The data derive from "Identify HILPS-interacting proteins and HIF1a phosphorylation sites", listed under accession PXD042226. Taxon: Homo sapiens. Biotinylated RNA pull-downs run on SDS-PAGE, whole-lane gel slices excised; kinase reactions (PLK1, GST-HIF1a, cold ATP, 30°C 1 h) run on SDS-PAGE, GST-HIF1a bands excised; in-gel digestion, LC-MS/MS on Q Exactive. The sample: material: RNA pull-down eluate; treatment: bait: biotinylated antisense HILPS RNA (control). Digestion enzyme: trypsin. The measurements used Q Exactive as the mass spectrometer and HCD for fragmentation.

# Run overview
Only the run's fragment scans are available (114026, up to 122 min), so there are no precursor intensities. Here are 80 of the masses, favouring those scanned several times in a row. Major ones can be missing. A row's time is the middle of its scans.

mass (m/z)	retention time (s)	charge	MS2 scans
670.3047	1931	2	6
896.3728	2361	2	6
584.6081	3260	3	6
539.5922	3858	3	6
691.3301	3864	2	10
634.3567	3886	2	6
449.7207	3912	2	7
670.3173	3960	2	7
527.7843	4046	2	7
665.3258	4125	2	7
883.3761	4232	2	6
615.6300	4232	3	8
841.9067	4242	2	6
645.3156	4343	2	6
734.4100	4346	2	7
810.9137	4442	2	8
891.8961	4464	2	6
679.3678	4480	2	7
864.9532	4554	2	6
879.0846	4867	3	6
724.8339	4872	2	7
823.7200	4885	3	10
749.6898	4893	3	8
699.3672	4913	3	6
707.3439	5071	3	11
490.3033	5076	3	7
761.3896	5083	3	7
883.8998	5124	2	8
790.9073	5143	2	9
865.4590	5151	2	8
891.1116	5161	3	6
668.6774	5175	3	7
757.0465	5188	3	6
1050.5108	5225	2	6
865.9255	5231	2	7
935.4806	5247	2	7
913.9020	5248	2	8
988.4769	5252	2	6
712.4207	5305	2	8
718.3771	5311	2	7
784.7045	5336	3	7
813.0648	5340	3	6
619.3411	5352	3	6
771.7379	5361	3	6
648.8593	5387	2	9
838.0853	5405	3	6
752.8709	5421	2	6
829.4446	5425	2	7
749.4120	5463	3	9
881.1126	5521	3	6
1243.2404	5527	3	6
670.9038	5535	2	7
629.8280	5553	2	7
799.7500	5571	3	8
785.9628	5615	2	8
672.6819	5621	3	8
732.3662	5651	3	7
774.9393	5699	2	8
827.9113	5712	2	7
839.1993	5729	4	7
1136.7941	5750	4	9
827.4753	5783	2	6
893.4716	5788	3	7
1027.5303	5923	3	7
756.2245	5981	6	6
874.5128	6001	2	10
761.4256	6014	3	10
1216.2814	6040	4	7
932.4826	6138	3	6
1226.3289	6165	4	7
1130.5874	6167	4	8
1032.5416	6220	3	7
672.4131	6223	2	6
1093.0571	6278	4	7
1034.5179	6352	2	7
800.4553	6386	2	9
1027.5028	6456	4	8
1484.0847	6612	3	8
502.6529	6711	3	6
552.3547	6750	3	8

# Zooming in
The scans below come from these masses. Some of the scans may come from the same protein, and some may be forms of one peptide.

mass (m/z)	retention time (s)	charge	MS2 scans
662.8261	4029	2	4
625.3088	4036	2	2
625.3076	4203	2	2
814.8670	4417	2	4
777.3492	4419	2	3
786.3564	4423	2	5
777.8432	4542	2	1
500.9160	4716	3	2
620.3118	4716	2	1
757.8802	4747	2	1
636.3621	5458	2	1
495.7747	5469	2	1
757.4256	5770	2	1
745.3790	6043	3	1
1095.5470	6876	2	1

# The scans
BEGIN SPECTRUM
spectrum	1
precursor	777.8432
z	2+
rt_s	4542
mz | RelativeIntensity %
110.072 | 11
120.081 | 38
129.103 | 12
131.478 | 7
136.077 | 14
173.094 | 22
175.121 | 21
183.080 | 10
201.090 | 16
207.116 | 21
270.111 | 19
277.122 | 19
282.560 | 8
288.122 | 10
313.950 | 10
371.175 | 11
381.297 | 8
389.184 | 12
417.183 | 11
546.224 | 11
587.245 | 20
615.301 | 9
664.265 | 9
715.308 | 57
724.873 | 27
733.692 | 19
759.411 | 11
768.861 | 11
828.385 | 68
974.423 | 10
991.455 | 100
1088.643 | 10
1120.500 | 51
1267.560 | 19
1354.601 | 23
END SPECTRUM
Ions assigned: [(175.12, "y1"), (587.25, "y5"), (715.31, "y6"), (828.39, "y7"), (991.46, "y8"), (1120.50, "y9"), (1267.56, "y10"), (1354.60, "y11"), (201.09, "b2"), (288.12, "b3"), (974.42, "y8-NH3"), (183.08, "b2-H2O"), (270.11, "b3-H2O"), (417.18, "b4-H2O"), (546.22, "b5-H2O"), (173.09, "a2"), (277.12, "int. FE"), (120.08, "F immonium"), (136.08, "Y immonium")]
Candidates, best first: {"EASFEYLQN(-nh3)EGER": "more likely than not"}

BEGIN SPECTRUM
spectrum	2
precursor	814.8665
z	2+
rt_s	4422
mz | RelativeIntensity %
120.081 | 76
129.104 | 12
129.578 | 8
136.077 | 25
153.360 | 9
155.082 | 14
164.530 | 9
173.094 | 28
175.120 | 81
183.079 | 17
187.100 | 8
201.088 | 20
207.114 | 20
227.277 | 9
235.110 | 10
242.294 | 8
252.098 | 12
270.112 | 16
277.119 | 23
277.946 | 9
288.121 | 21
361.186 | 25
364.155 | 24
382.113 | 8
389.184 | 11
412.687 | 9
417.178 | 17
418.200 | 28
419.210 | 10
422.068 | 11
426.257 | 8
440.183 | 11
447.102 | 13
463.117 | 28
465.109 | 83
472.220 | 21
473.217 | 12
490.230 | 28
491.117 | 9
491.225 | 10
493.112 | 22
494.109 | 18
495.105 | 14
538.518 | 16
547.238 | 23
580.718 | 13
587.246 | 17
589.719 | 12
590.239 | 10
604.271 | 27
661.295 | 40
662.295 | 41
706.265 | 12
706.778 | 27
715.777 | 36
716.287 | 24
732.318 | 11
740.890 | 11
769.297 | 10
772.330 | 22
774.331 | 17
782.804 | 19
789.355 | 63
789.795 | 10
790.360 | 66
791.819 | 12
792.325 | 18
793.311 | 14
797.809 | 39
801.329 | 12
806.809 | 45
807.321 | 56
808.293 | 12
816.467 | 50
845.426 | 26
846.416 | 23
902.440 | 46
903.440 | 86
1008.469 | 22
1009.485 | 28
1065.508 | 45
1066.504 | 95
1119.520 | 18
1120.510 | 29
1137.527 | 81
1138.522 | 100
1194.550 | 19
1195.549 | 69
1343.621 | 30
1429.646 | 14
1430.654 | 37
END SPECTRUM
Ions assigned: [(175.12, "y1"), (361.19, "y3"), (661.30, "y5"), (789.36, "y6"), (902.44, "y7"), (1065.51, "y8"), (1194.55, "y9"), (201.09, "b2"), (288.12, "b3"), (772.33, "y6-NH3"), (183.08, "b2-H2O"), (270.11, "b3-H2O"), (417.18, "b4-H2O"), (173.09, "a2"), (364.16, "int. SFE"), (440.18, "int. FEY"), (120.08, "F immonium"), (136.08, "Y immonium")]
Candidates, best first: {"EASFEYLQNE(cam)GER": "less likely", "EASFEYLQNEGE(cam)R": "less likely"}
The peaks do not settle the modification site.

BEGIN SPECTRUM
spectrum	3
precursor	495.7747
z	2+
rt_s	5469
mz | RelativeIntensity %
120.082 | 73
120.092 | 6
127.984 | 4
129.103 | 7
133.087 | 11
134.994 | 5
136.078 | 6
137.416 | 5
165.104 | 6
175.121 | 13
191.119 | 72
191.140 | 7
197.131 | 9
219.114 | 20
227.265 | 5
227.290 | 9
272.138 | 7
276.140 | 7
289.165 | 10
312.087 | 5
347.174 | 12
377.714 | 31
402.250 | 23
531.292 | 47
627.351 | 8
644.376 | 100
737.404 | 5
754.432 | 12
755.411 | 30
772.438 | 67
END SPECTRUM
Ions assigned: [(175.12, "y1"), (289.17, "y2"), (402.25, "y3"), (531.29, "y4"), (644.38, "y5"), (772.44, "y6"), (219.11, "b2"), (347.17, "b3"), (272.14, "y2-NH3"), (627.35, "y5-NH3"), (754.43, "y6-H2O"), (755.41, "y6-NH3"), (377.71, "y6-H2O^2"), (191.12, "a2"), (120.08, "F immonium")]
Candidates, best first: {"AFQLELNR": "almost certain"}

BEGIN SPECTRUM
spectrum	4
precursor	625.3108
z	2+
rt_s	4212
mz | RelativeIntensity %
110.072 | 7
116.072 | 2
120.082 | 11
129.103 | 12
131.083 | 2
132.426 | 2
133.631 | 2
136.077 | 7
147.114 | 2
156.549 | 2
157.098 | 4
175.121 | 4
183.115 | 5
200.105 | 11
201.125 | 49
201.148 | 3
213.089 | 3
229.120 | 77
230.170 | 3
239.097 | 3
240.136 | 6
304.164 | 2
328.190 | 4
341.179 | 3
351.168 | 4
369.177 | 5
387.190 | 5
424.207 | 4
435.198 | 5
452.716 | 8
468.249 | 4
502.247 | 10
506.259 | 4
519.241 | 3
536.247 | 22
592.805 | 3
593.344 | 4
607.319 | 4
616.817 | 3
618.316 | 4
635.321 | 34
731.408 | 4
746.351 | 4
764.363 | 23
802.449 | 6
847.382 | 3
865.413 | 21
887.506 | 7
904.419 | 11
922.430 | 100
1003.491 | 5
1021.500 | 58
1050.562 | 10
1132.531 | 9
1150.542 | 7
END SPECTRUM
Ions assigned: [(175.12, "y1"), (435.20, "y3"), (536.25, "y4"), (635.32, "y5"), (764.36, "y6"), (865.41, "y7"), (922.43, "y8"), (1021.50, "y9"), (1150.54, "y10"), (229.12, "b2"), (328.19, "b3"), (746.35, "y6-H2O"), (424.21, "y7-H2O^2"), (904.42, "y8-H2O"), (452.72, "y8-H2O^2"), (1003.49, "y9-H2O"), (502.25, "y9-H2O^2"), (1132.53, "y10-H2O"), (468.25, "b5-H2O"), (201.13, "a2"), (129.10, "int. VG-CO"), (157.10, "int. VG"), (387.19, "int. EVGT"), (136.08, "Y immonium")]
Candidates, best first: {"VEVGTEVTD(-h2o)YR": "highly likely"}

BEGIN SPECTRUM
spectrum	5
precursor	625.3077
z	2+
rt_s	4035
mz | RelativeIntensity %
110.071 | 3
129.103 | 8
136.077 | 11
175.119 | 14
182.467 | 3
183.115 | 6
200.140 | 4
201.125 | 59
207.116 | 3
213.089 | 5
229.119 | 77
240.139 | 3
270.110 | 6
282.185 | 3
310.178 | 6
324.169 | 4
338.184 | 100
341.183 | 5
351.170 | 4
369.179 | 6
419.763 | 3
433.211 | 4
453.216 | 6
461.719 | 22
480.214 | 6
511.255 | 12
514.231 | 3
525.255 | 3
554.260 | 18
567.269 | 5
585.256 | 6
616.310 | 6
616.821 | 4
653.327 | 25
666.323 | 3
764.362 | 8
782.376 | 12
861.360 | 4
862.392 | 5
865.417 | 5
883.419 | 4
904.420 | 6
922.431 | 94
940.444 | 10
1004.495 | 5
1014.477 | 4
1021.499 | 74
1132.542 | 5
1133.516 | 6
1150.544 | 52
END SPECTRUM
Ions assigned: nothing assigned
Candidates, best first: unidentified

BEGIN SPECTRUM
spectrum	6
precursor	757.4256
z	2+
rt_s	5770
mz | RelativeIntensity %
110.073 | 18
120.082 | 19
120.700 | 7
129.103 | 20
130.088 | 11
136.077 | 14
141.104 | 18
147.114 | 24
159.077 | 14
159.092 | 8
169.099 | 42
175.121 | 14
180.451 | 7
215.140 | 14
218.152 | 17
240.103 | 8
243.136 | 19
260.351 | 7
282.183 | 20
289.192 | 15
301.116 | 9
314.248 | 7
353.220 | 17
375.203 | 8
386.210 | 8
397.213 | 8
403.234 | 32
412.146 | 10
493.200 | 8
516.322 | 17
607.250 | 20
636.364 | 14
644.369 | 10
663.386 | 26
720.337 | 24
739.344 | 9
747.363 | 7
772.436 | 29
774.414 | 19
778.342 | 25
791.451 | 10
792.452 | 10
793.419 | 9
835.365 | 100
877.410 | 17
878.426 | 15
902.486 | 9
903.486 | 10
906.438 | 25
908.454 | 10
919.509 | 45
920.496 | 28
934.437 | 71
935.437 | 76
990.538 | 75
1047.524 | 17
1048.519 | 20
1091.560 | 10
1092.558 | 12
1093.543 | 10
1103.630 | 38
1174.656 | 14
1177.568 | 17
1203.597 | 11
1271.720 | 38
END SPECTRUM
Against scan 3, this peptide measures about 523.30 Da heavier. The peaks in common include scan 3's y1, y5 and y6.
Ions assigned: [(175.12, "y1"), (644.37, "y5"), (772.44, "y6"), (919.51, "y7"), (990.54, "y8"), (1103.63, "y9"), (1174.66, "y10"), (1271.72, "y11"), (636.36, "y11^2"), (243.14, "b2"), (902.49, "y7-NH3"), (215.14, "a2"), (282.18, "int. PAL"), (353.22, "int. PALA"), (403.23, "int. ALAF"), (120.08, "F immonium"), (903.49, "y7-NH3 isotope")]
Candidates, best first: {"LEPALAFQLELNR": "almost certain"}

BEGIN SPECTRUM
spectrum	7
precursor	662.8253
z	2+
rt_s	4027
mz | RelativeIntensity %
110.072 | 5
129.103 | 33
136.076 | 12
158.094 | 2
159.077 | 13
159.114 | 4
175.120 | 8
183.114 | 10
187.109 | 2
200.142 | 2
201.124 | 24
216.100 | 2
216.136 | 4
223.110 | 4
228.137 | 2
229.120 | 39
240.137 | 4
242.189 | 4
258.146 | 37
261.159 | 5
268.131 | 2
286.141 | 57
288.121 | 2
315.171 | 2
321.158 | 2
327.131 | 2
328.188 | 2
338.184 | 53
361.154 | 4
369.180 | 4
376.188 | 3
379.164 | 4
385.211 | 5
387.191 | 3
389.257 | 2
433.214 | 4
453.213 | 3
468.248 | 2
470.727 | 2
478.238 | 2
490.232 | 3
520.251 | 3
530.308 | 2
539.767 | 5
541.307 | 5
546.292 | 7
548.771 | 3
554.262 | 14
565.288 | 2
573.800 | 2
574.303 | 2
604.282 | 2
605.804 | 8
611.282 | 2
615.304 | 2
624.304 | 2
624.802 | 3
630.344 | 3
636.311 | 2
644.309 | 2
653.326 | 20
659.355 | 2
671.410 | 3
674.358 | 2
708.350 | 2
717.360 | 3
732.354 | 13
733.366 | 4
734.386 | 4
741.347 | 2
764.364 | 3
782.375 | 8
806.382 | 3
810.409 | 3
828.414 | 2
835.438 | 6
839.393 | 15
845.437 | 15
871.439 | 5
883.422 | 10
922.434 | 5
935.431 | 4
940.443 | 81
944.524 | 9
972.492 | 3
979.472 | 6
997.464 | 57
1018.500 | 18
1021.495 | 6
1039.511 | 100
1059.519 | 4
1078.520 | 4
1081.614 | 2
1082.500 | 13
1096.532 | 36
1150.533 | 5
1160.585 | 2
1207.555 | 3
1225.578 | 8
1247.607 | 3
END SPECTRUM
Ions assigned: nothing assigned
Candidates, best first: unassigned

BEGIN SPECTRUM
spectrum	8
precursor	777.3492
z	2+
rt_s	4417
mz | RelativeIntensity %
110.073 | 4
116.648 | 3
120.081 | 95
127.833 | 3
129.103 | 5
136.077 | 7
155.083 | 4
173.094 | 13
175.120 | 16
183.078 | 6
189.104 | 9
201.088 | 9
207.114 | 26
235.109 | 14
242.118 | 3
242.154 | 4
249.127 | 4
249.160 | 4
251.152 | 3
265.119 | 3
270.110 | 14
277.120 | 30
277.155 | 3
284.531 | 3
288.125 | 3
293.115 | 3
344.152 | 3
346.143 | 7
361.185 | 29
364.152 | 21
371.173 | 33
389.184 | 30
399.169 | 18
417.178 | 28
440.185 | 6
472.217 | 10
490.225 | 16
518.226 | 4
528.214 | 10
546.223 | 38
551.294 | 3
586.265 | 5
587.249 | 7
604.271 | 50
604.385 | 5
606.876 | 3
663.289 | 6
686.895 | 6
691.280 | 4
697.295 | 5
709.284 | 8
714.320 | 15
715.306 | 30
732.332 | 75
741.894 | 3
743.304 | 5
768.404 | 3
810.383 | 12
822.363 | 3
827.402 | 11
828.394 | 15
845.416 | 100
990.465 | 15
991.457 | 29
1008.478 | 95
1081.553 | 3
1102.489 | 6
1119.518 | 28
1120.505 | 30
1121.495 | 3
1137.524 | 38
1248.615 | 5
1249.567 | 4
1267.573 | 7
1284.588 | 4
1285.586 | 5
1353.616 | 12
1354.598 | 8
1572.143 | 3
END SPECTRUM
Ions assigned: [(175.12, "y1"), (361.19, "y3"), (490.23, "y4"), (604.27, "y5"), (732.33, "y6"), (845.42, "y7"), (1008.48, "y8"), (1137.52, "y9"), (1284.59, "y10"), (1353.62, "y11"), (201.09, "b2"), (270.11, "b3"), (417.18, "b4"), (546.22, "b5"), (709.28, "b6"), (822.36, "b7"), (472.22, "y4-H2O"), (586.27, "y5-H2O"), (587.25, "y5-NH3"), (714.32, "y6-H2O"), (715.31, "y6-NH3"), (827.40, "y7-H2O"), (828.39, "y7-NH3"), (990.47, "y8-H2O"), (991.46, "y8-NH3"), (1119.52, "y9-H2O"), (1120.51, "y9-NH3"), (1267.57, "y10-NH3"), (183.08, "b2-H2O"), (399.17, "b4-H2O"), (528.21, "b5-H2O"), (691.28, "b6-H2O"), (173.09, "a2"), (242.12, "a3"), (389.18, "a4"), (518.23, "a5"), (249.13, "int. FE-CO"), (249.16, "int. YL-CO"), (265.12, "int. EY-CO"), (277.12, "int. FE"), (277.16, "int. YL"), (293.12, "int. EY"), (346.14, "int. S(-h2o)FE"), (440.19, "int. FEY"), (120.08, "F immonium"), (136.08, "Y immonium"), (1285.59, "y10 isotope")]
Candidates, best first: {"EAS(-h2o)FEYLQNEGER": "highly likely"}

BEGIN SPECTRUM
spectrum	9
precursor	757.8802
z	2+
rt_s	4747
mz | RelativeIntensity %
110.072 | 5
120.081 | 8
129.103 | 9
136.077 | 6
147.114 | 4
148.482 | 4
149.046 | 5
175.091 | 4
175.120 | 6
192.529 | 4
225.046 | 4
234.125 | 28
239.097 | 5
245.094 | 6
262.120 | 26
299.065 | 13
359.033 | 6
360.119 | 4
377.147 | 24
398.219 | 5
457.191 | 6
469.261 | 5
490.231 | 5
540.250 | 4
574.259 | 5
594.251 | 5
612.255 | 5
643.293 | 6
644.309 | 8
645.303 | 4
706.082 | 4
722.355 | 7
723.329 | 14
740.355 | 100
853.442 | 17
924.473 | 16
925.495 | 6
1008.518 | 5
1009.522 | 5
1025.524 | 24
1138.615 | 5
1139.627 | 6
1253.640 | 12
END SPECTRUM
Ions assigned: [(147.11, "y1"), (398.22, "y3"), (469.26, "y4"), (643.29, "y5"), (740.36, "y6"), (853.44, "y7"), (924.47, "y8"), (1025.52, "y9"), (1138.62, "y10"), (1253.64, "y11"), (262.12, "b2"), (377.15, "b3"), (490.23, "b4"), (129.10, "y1-H2O"), (723.33, "y6-NH3"), (1008.52, "y9-NH3"), (245.09, "b2-NH3"), (360.12, "b3-NH3"), (574.26, "b5-NH3"), (644.31, "b6-H2O"), (645.30, "b6-NH3"), (234.13, "a2"), (457.19, "int. PC(pam)AN"), (594.25, "int. PC(pam)ANH"), (110.07, "H immonium"), (120.08, "F immonium"), (1009.52, "y9-NH3 isotope"), (1139.63, "y10 isotope")]
Candidates, best first: {"NFDLTAIPC(pam)ANHK": "highly likely"}

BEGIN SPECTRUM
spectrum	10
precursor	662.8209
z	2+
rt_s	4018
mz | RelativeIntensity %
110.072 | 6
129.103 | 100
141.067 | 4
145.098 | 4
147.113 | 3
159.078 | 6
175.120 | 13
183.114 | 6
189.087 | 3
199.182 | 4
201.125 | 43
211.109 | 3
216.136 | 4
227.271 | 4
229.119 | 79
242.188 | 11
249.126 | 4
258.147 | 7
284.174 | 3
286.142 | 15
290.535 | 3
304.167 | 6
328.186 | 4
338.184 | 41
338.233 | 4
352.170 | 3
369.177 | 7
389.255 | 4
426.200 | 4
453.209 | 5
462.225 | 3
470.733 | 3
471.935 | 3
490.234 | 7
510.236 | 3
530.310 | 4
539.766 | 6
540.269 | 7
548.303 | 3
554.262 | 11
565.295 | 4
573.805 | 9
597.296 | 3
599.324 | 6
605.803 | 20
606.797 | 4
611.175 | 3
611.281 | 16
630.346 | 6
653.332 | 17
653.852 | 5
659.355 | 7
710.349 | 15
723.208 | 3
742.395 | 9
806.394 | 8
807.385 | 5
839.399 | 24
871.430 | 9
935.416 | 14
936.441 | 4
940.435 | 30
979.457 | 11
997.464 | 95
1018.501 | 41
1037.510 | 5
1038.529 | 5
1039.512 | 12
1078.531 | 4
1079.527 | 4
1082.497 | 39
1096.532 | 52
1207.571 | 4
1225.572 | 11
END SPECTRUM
Ions assigned: [(175.12, "y1"), (338.18, "y2"), (510.24, "y3"), (611.28, "y4"), (710.35, "y5"), (839.40, "y6"), (940.44, "y7"), (997.46, "y8"), (1096.53, "y9"), (1225.57, "y10"), (229.12, "b2"), (328.19, "b3"), (979.46, "y8-H2O"), (490.23, "y8-H2O^2"), (1078.53, "y9-H2O"), (539.77, "y9-H2O^2"), (1207.57, "y10-H2O"), (211.11, "b2-H2O"), (597.30, "b6-H2O"), (201.13, "a2"), (141.07, "int. GT-H2O"), (159.08, "int. GT"), (258.15, "int. VGT"), (286.14, "int. EVG"), (540.27, "y9-H2O^2 isotope"), (1079.53, "y9-H2O isotope")]
Candidates, best first: {"VEVGTEVTD(cam)YR": "less likely"}

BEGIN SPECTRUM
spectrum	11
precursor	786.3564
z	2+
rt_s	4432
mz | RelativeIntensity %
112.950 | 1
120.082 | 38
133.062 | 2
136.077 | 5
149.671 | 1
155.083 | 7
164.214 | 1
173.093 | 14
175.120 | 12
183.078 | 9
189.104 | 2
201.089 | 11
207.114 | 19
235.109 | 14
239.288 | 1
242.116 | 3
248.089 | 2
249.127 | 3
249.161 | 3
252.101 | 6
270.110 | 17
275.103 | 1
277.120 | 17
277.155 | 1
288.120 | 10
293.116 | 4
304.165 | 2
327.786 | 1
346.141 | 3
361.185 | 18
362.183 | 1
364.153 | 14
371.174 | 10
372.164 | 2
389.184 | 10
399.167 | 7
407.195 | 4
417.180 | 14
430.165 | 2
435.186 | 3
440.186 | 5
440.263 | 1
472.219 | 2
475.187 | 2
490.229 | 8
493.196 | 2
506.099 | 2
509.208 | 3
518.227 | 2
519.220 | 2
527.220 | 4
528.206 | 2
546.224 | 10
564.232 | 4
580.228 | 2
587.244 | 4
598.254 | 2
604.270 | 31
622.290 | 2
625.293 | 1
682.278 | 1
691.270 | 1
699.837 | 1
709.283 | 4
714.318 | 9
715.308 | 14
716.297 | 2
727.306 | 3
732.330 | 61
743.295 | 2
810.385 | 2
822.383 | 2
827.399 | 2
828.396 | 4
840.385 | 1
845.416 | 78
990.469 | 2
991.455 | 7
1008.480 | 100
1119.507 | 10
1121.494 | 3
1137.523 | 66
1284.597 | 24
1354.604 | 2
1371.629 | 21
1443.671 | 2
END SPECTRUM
Relative to scan 8, the neutral mass is about 18.01 Da heavier. Recurring here: that scan's y3, y4, y5, y6, y7, y8, y9 and y10. Shifted by that mass: that scan's b3 to 288.12, b4 to 435.19, b5 to 564.23, b7 to 840.39, y11 to 1371.63.
Ions assigned: [(175.12, "y1"), (304.17, "y2"), (361.19, "y3"), (490.23, "y4"), (604.27, "y5"), (732.33, "y6"), (845.42, "y7"), (1008.48, "y8"), (1137.52, "y9"), (1284.60, "y10"), (1371.63, "y11"), (201.09, "b2"), (288.12, "b3"), (435.19, "b4"), (564.23, "b5"), (840.39, "b7"), (472.22, "y4-H2O"), (587.24, "y5-NH3"), (714.32, "y6-H2O"), (715.31, "y6-NH3"), (827.40, "y7-H2O"), (828.40, "y7-NH3"), (990.47, "y8-H2O"), (991.46, "y8-NH3"), (1119.51, "y9-H2O"), (1354.60, "y11-NH3"), (183.08, "b2-H2O"), (270.11, "b3-H2O"), (417.18, "b4-H2O"), (546.22, "b5-H2O"), (709.28, "b6-H2O"), (173.09, "a2"), (407.20, "a4"), (207.11, "int. SF-CO"), (235.11, "int. SF"), (249.16, "int. YL-CO"), (275.10, "int. EY-H2O"), (277.12, "int. FE"), (277.16, "int. YL"), (293.12, "int. EY"), (346.14, "int. SFE-H2O"), (364.15, "int. SFE"), (440.19, "int. FEY"), (527.22, "int. SFEY"), (120.08, "F immonium"), (136.08, "Y immonium")]
Candidates, best first: {"EASFEYLQNEGER": "almost certain"}

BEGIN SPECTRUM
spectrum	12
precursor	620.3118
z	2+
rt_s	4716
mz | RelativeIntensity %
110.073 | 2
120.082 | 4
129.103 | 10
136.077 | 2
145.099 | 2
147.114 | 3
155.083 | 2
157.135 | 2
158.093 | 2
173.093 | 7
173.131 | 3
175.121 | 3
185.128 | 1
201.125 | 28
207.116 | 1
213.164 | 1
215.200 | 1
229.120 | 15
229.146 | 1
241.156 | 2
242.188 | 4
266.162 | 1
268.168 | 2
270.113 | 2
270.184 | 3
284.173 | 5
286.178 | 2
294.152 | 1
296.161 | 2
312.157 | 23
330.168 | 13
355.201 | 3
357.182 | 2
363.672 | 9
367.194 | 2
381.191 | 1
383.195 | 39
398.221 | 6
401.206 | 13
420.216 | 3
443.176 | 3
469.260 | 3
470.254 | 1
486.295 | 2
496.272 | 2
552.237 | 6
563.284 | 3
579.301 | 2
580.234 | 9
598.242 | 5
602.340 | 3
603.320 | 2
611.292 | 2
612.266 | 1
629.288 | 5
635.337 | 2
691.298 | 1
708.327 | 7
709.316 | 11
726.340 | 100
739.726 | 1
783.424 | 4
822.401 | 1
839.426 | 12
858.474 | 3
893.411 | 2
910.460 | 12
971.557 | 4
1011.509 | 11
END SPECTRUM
Relative to scan 9, the neutral mass is about 275.14 Da lighter. Shared peaks include that scan's y1, y3 and y4.
Ions assigned: [(147.11, "y1"), (284.17, "y2"), (398.22, "y3"), (469.26, "y4"), (629.29, "y5"), (726.34, "y6"), (363.67, "y6^2"), (839.43, "y7"), (420.22, "y7^2"), (910.46, "y8"), (1011.51, "y9"), (229.12, "b2"), (330.17, "b3"), (401.21, "b4"), (129.10, "y1-H2O"), (266.16, "y2-H2O"), (381.19, "y3-NH3"), (612.27, "y5-NH3"), (709.32, "y6-NH3"), (822.40, "y7-NH3"), (312.16, "b3-H2O"), (383.20, "b4-H2O"), (201.13, "a2"), (145.10, "int. TA-CO"), (155.08, "int. TA-H2O"), (157.14, "int. AI-CO"), (173.09, "int. TA"), (185.13, "int. AI"), (268.17, "int. LTA-H2O"), (286.18, "int. LTA"), (443.18, "int. PC(cam)AN"), (580.23, "int. PC(cam)ANH"), (110.07, "H immonium")]
Candidates, best first: {"DLTAIPC(cam)ANHK": "almost certain"}

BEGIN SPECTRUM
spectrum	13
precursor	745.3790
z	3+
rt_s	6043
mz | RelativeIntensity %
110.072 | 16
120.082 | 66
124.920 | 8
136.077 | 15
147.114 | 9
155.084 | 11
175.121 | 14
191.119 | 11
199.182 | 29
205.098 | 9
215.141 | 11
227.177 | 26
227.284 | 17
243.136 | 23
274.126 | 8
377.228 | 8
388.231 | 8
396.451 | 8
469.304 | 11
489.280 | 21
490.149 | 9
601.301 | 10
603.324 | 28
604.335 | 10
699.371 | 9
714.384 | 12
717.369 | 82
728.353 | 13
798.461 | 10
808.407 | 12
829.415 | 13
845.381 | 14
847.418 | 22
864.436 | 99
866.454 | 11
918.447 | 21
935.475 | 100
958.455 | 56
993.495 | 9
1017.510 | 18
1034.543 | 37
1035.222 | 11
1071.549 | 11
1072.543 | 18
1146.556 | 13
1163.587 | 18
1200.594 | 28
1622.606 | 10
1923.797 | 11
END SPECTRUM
Ions assigned: nothing assigned
Candidates, best first: unknown

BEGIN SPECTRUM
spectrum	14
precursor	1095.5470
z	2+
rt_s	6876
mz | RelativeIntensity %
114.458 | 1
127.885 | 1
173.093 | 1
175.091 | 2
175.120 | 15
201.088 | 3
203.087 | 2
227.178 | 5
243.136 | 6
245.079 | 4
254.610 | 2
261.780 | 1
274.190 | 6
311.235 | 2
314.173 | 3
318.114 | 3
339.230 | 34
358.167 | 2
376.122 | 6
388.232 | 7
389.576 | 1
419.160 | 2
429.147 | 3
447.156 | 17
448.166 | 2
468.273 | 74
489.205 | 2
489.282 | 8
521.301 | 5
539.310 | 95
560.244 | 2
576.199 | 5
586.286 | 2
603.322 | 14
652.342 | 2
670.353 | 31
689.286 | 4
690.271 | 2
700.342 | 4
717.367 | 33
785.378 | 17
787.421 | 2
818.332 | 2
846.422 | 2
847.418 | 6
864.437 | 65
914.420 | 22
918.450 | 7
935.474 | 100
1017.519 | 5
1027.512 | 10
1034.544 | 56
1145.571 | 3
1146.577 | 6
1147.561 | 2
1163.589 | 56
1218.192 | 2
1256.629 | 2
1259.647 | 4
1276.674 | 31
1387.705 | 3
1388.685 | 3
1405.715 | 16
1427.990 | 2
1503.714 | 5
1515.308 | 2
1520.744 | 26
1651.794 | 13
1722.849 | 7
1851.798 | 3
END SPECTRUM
Ions assigned: nothing assigned
Candidates, best first: none found

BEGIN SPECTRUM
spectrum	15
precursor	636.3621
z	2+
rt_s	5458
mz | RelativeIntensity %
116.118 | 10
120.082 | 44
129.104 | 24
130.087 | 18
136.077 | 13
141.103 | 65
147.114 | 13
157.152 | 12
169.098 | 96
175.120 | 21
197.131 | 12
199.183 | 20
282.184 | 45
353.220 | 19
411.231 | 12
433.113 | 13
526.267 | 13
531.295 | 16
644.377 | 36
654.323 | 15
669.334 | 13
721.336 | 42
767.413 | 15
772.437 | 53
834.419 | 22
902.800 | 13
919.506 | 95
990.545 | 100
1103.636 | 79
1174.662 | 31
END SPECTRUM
Compared with scan 6, this peptide measures about 242.13 Da lighter. The peaks in common include scan 6's y1, y5, y6, y7, y8, y9 and y10.
Ions assigned: [(175.12, "y1"), (531.30, "y4"), (644.38, "y5"), (772.44, "y6"), (919.51, "y7"), (990.55, "y8"), (1103.64, "y9"), (1174.66, "y10"), (169.10, "b2"), (282.18, "b3"), (353.22, "b4"), (141.10, "a2"), (120.08, "F immonium")]
Candidates, best first: {"PALAFQLELNR": "almost certain"}

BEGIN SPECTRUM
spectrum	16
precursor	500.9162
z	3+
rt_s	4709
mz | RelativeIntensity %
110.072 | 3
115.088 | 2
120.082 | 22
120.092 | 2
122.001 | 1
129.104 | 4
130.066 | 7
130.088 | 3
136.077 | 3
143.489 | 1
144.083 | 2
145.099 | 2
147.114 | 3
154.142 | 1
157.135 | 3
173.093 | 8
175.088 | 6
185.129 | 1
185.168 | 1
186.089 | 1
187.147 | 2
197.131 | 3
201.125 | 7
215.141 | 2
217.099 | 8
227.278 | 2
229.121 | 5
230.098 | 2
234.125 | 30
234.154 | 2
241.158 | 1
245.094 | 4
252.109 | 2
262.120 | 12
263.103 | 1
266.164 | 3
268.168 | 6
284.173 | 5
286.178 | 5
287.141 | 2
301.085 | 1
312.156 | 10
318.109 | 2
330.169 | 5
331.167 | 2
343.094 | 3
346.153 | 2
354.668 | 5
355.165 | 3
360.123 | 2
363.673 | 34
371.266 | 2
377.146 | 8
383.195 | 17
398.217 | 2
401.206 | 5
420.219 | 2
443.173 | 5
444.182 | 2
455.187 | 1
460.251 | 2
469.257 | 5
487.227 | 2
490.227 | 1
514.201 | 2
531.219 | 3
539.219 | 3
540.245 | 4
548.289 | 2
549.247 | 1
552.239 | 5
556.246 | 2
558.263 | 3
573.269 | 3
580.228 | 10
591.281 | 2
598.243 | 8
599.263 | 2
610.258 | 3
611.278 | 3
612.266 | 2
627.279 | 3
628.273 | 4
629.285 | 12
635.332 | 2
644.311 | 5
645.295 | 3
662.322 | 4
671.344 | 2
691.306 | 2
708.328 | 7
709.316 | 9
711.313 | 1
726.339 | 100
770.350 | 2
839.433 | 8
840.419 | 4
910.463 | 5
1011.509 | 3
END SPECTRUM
Against scan 9, the neutral mass is about 14.02 Da lighter. Shared peaks include that scan's b2, b3, y1, y3 and y4. Moved by the same mass: scan 9's y5 to 629.29, y6 to 726.34, y8 to 910.46, y9 to 1011.51.
Ions assigned: [(147.11, "y1"), (284.17, "y2"), (398.22, "y3"), (469.26, "y4"), (629.29, "y5"), (726.34, "y6"), (363.67, "y6^2"), (420.22, "y7^2"), (910.46, "y8"), (1011.51, "y9"), (262.12, "b2"), (377.15, "b3"), (591.28, "b5"), (662.32, "b6"), (129.10, "y1-H2O"), (130.09, "y1-NH3"), (266.16, "y2-H2O"), (709.32, "y6-NH3"), (245.09, "b2-NH3"), (360.12, "b3-NH3"), (573.27, "b5-H2O"), (644.31, "b6-H2O"), (645.30, "b6-NH3"), (234.13, "a2"), (145.10, "int. TA-CO"), (157.14, "int. AI-CO"), (173.09, "int. TA"), (185.13, "int. AI"), (186.09, "int. AN"), (187.15, "int. LT-CO"), (197.13, "int. LT-H2O"), (201.13, "int. DL-CO"), (215.14, "int. LT"), (229.12, "int. DL"), (252.11, "int. NH"), (263.10, "int. FD"), (268.17, "int. LTA-H2O"), (286.18, "int. LTA"), (312.16, "int. DLT-H2O"), (330.17, "int. DLT"), (401.21, "int. DLTA"), (443.17, "int. PC(cam)AN"), (110.07, "H immonium"), (120.08, "F immonium")]
Candidates, best first: {"NFDLTAIPC(cam)ANHK": "almost certain"}

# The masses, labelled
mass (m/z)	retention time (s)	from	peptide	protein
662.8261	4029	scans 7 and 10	VEVGTEVTD(cam)YR (only a guess)	ACACA, if the peptide is right
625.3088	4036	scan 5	not assigned	-
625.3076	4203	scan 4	VEVGTEVTD(-h2o)YR	ACACA
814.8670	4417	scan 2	EASFEYLQNE(cam)GER (only a guess)	ACACA (or a close relative), if the peptide is right
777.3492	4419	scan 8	EAS(-h2o)FEYLQNEGER	ACACA (or a close relative)
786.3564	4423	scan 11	EASFEYLQNEGER	ACACA (or a close relative)
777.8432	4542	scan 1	EASFEYLQN(-nh3)EGER (uncertain)	ACACA (or a close relative), if the peptide is right
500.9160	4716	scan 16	NFDLTAIPC(cam)ANHK	ACACA
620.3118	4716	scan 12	DLTAIPC(cam)ANHK	ACACA
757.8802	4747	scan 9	NFDLTAIPC(pam)ANHK	ACACA
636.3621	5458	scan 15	PALAFQLELNR	ACACA (or a close relative)
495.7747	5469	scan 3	AFQLELNR	ACACA (or a close relative)
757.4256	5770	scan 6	LEPALAFQLELNR	ACACA (or a close relative)
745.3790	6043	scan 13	not assigned	-
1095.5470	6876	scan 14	not assigned	-

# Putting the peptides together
- Scans 3, 4, 6, 8, 9, 11, 12, 15 and 16: 7 peptides of Acetyl-CoA carboxylase 1 (ACACA, Q13085). These scans cover residues 1373-1385, 1388-1400, 1410-1420 and 1436-1448 of its 2346 residues. 4 of the peptides could also come from a close relative. Scans 1, 2 and 10 may belong here too.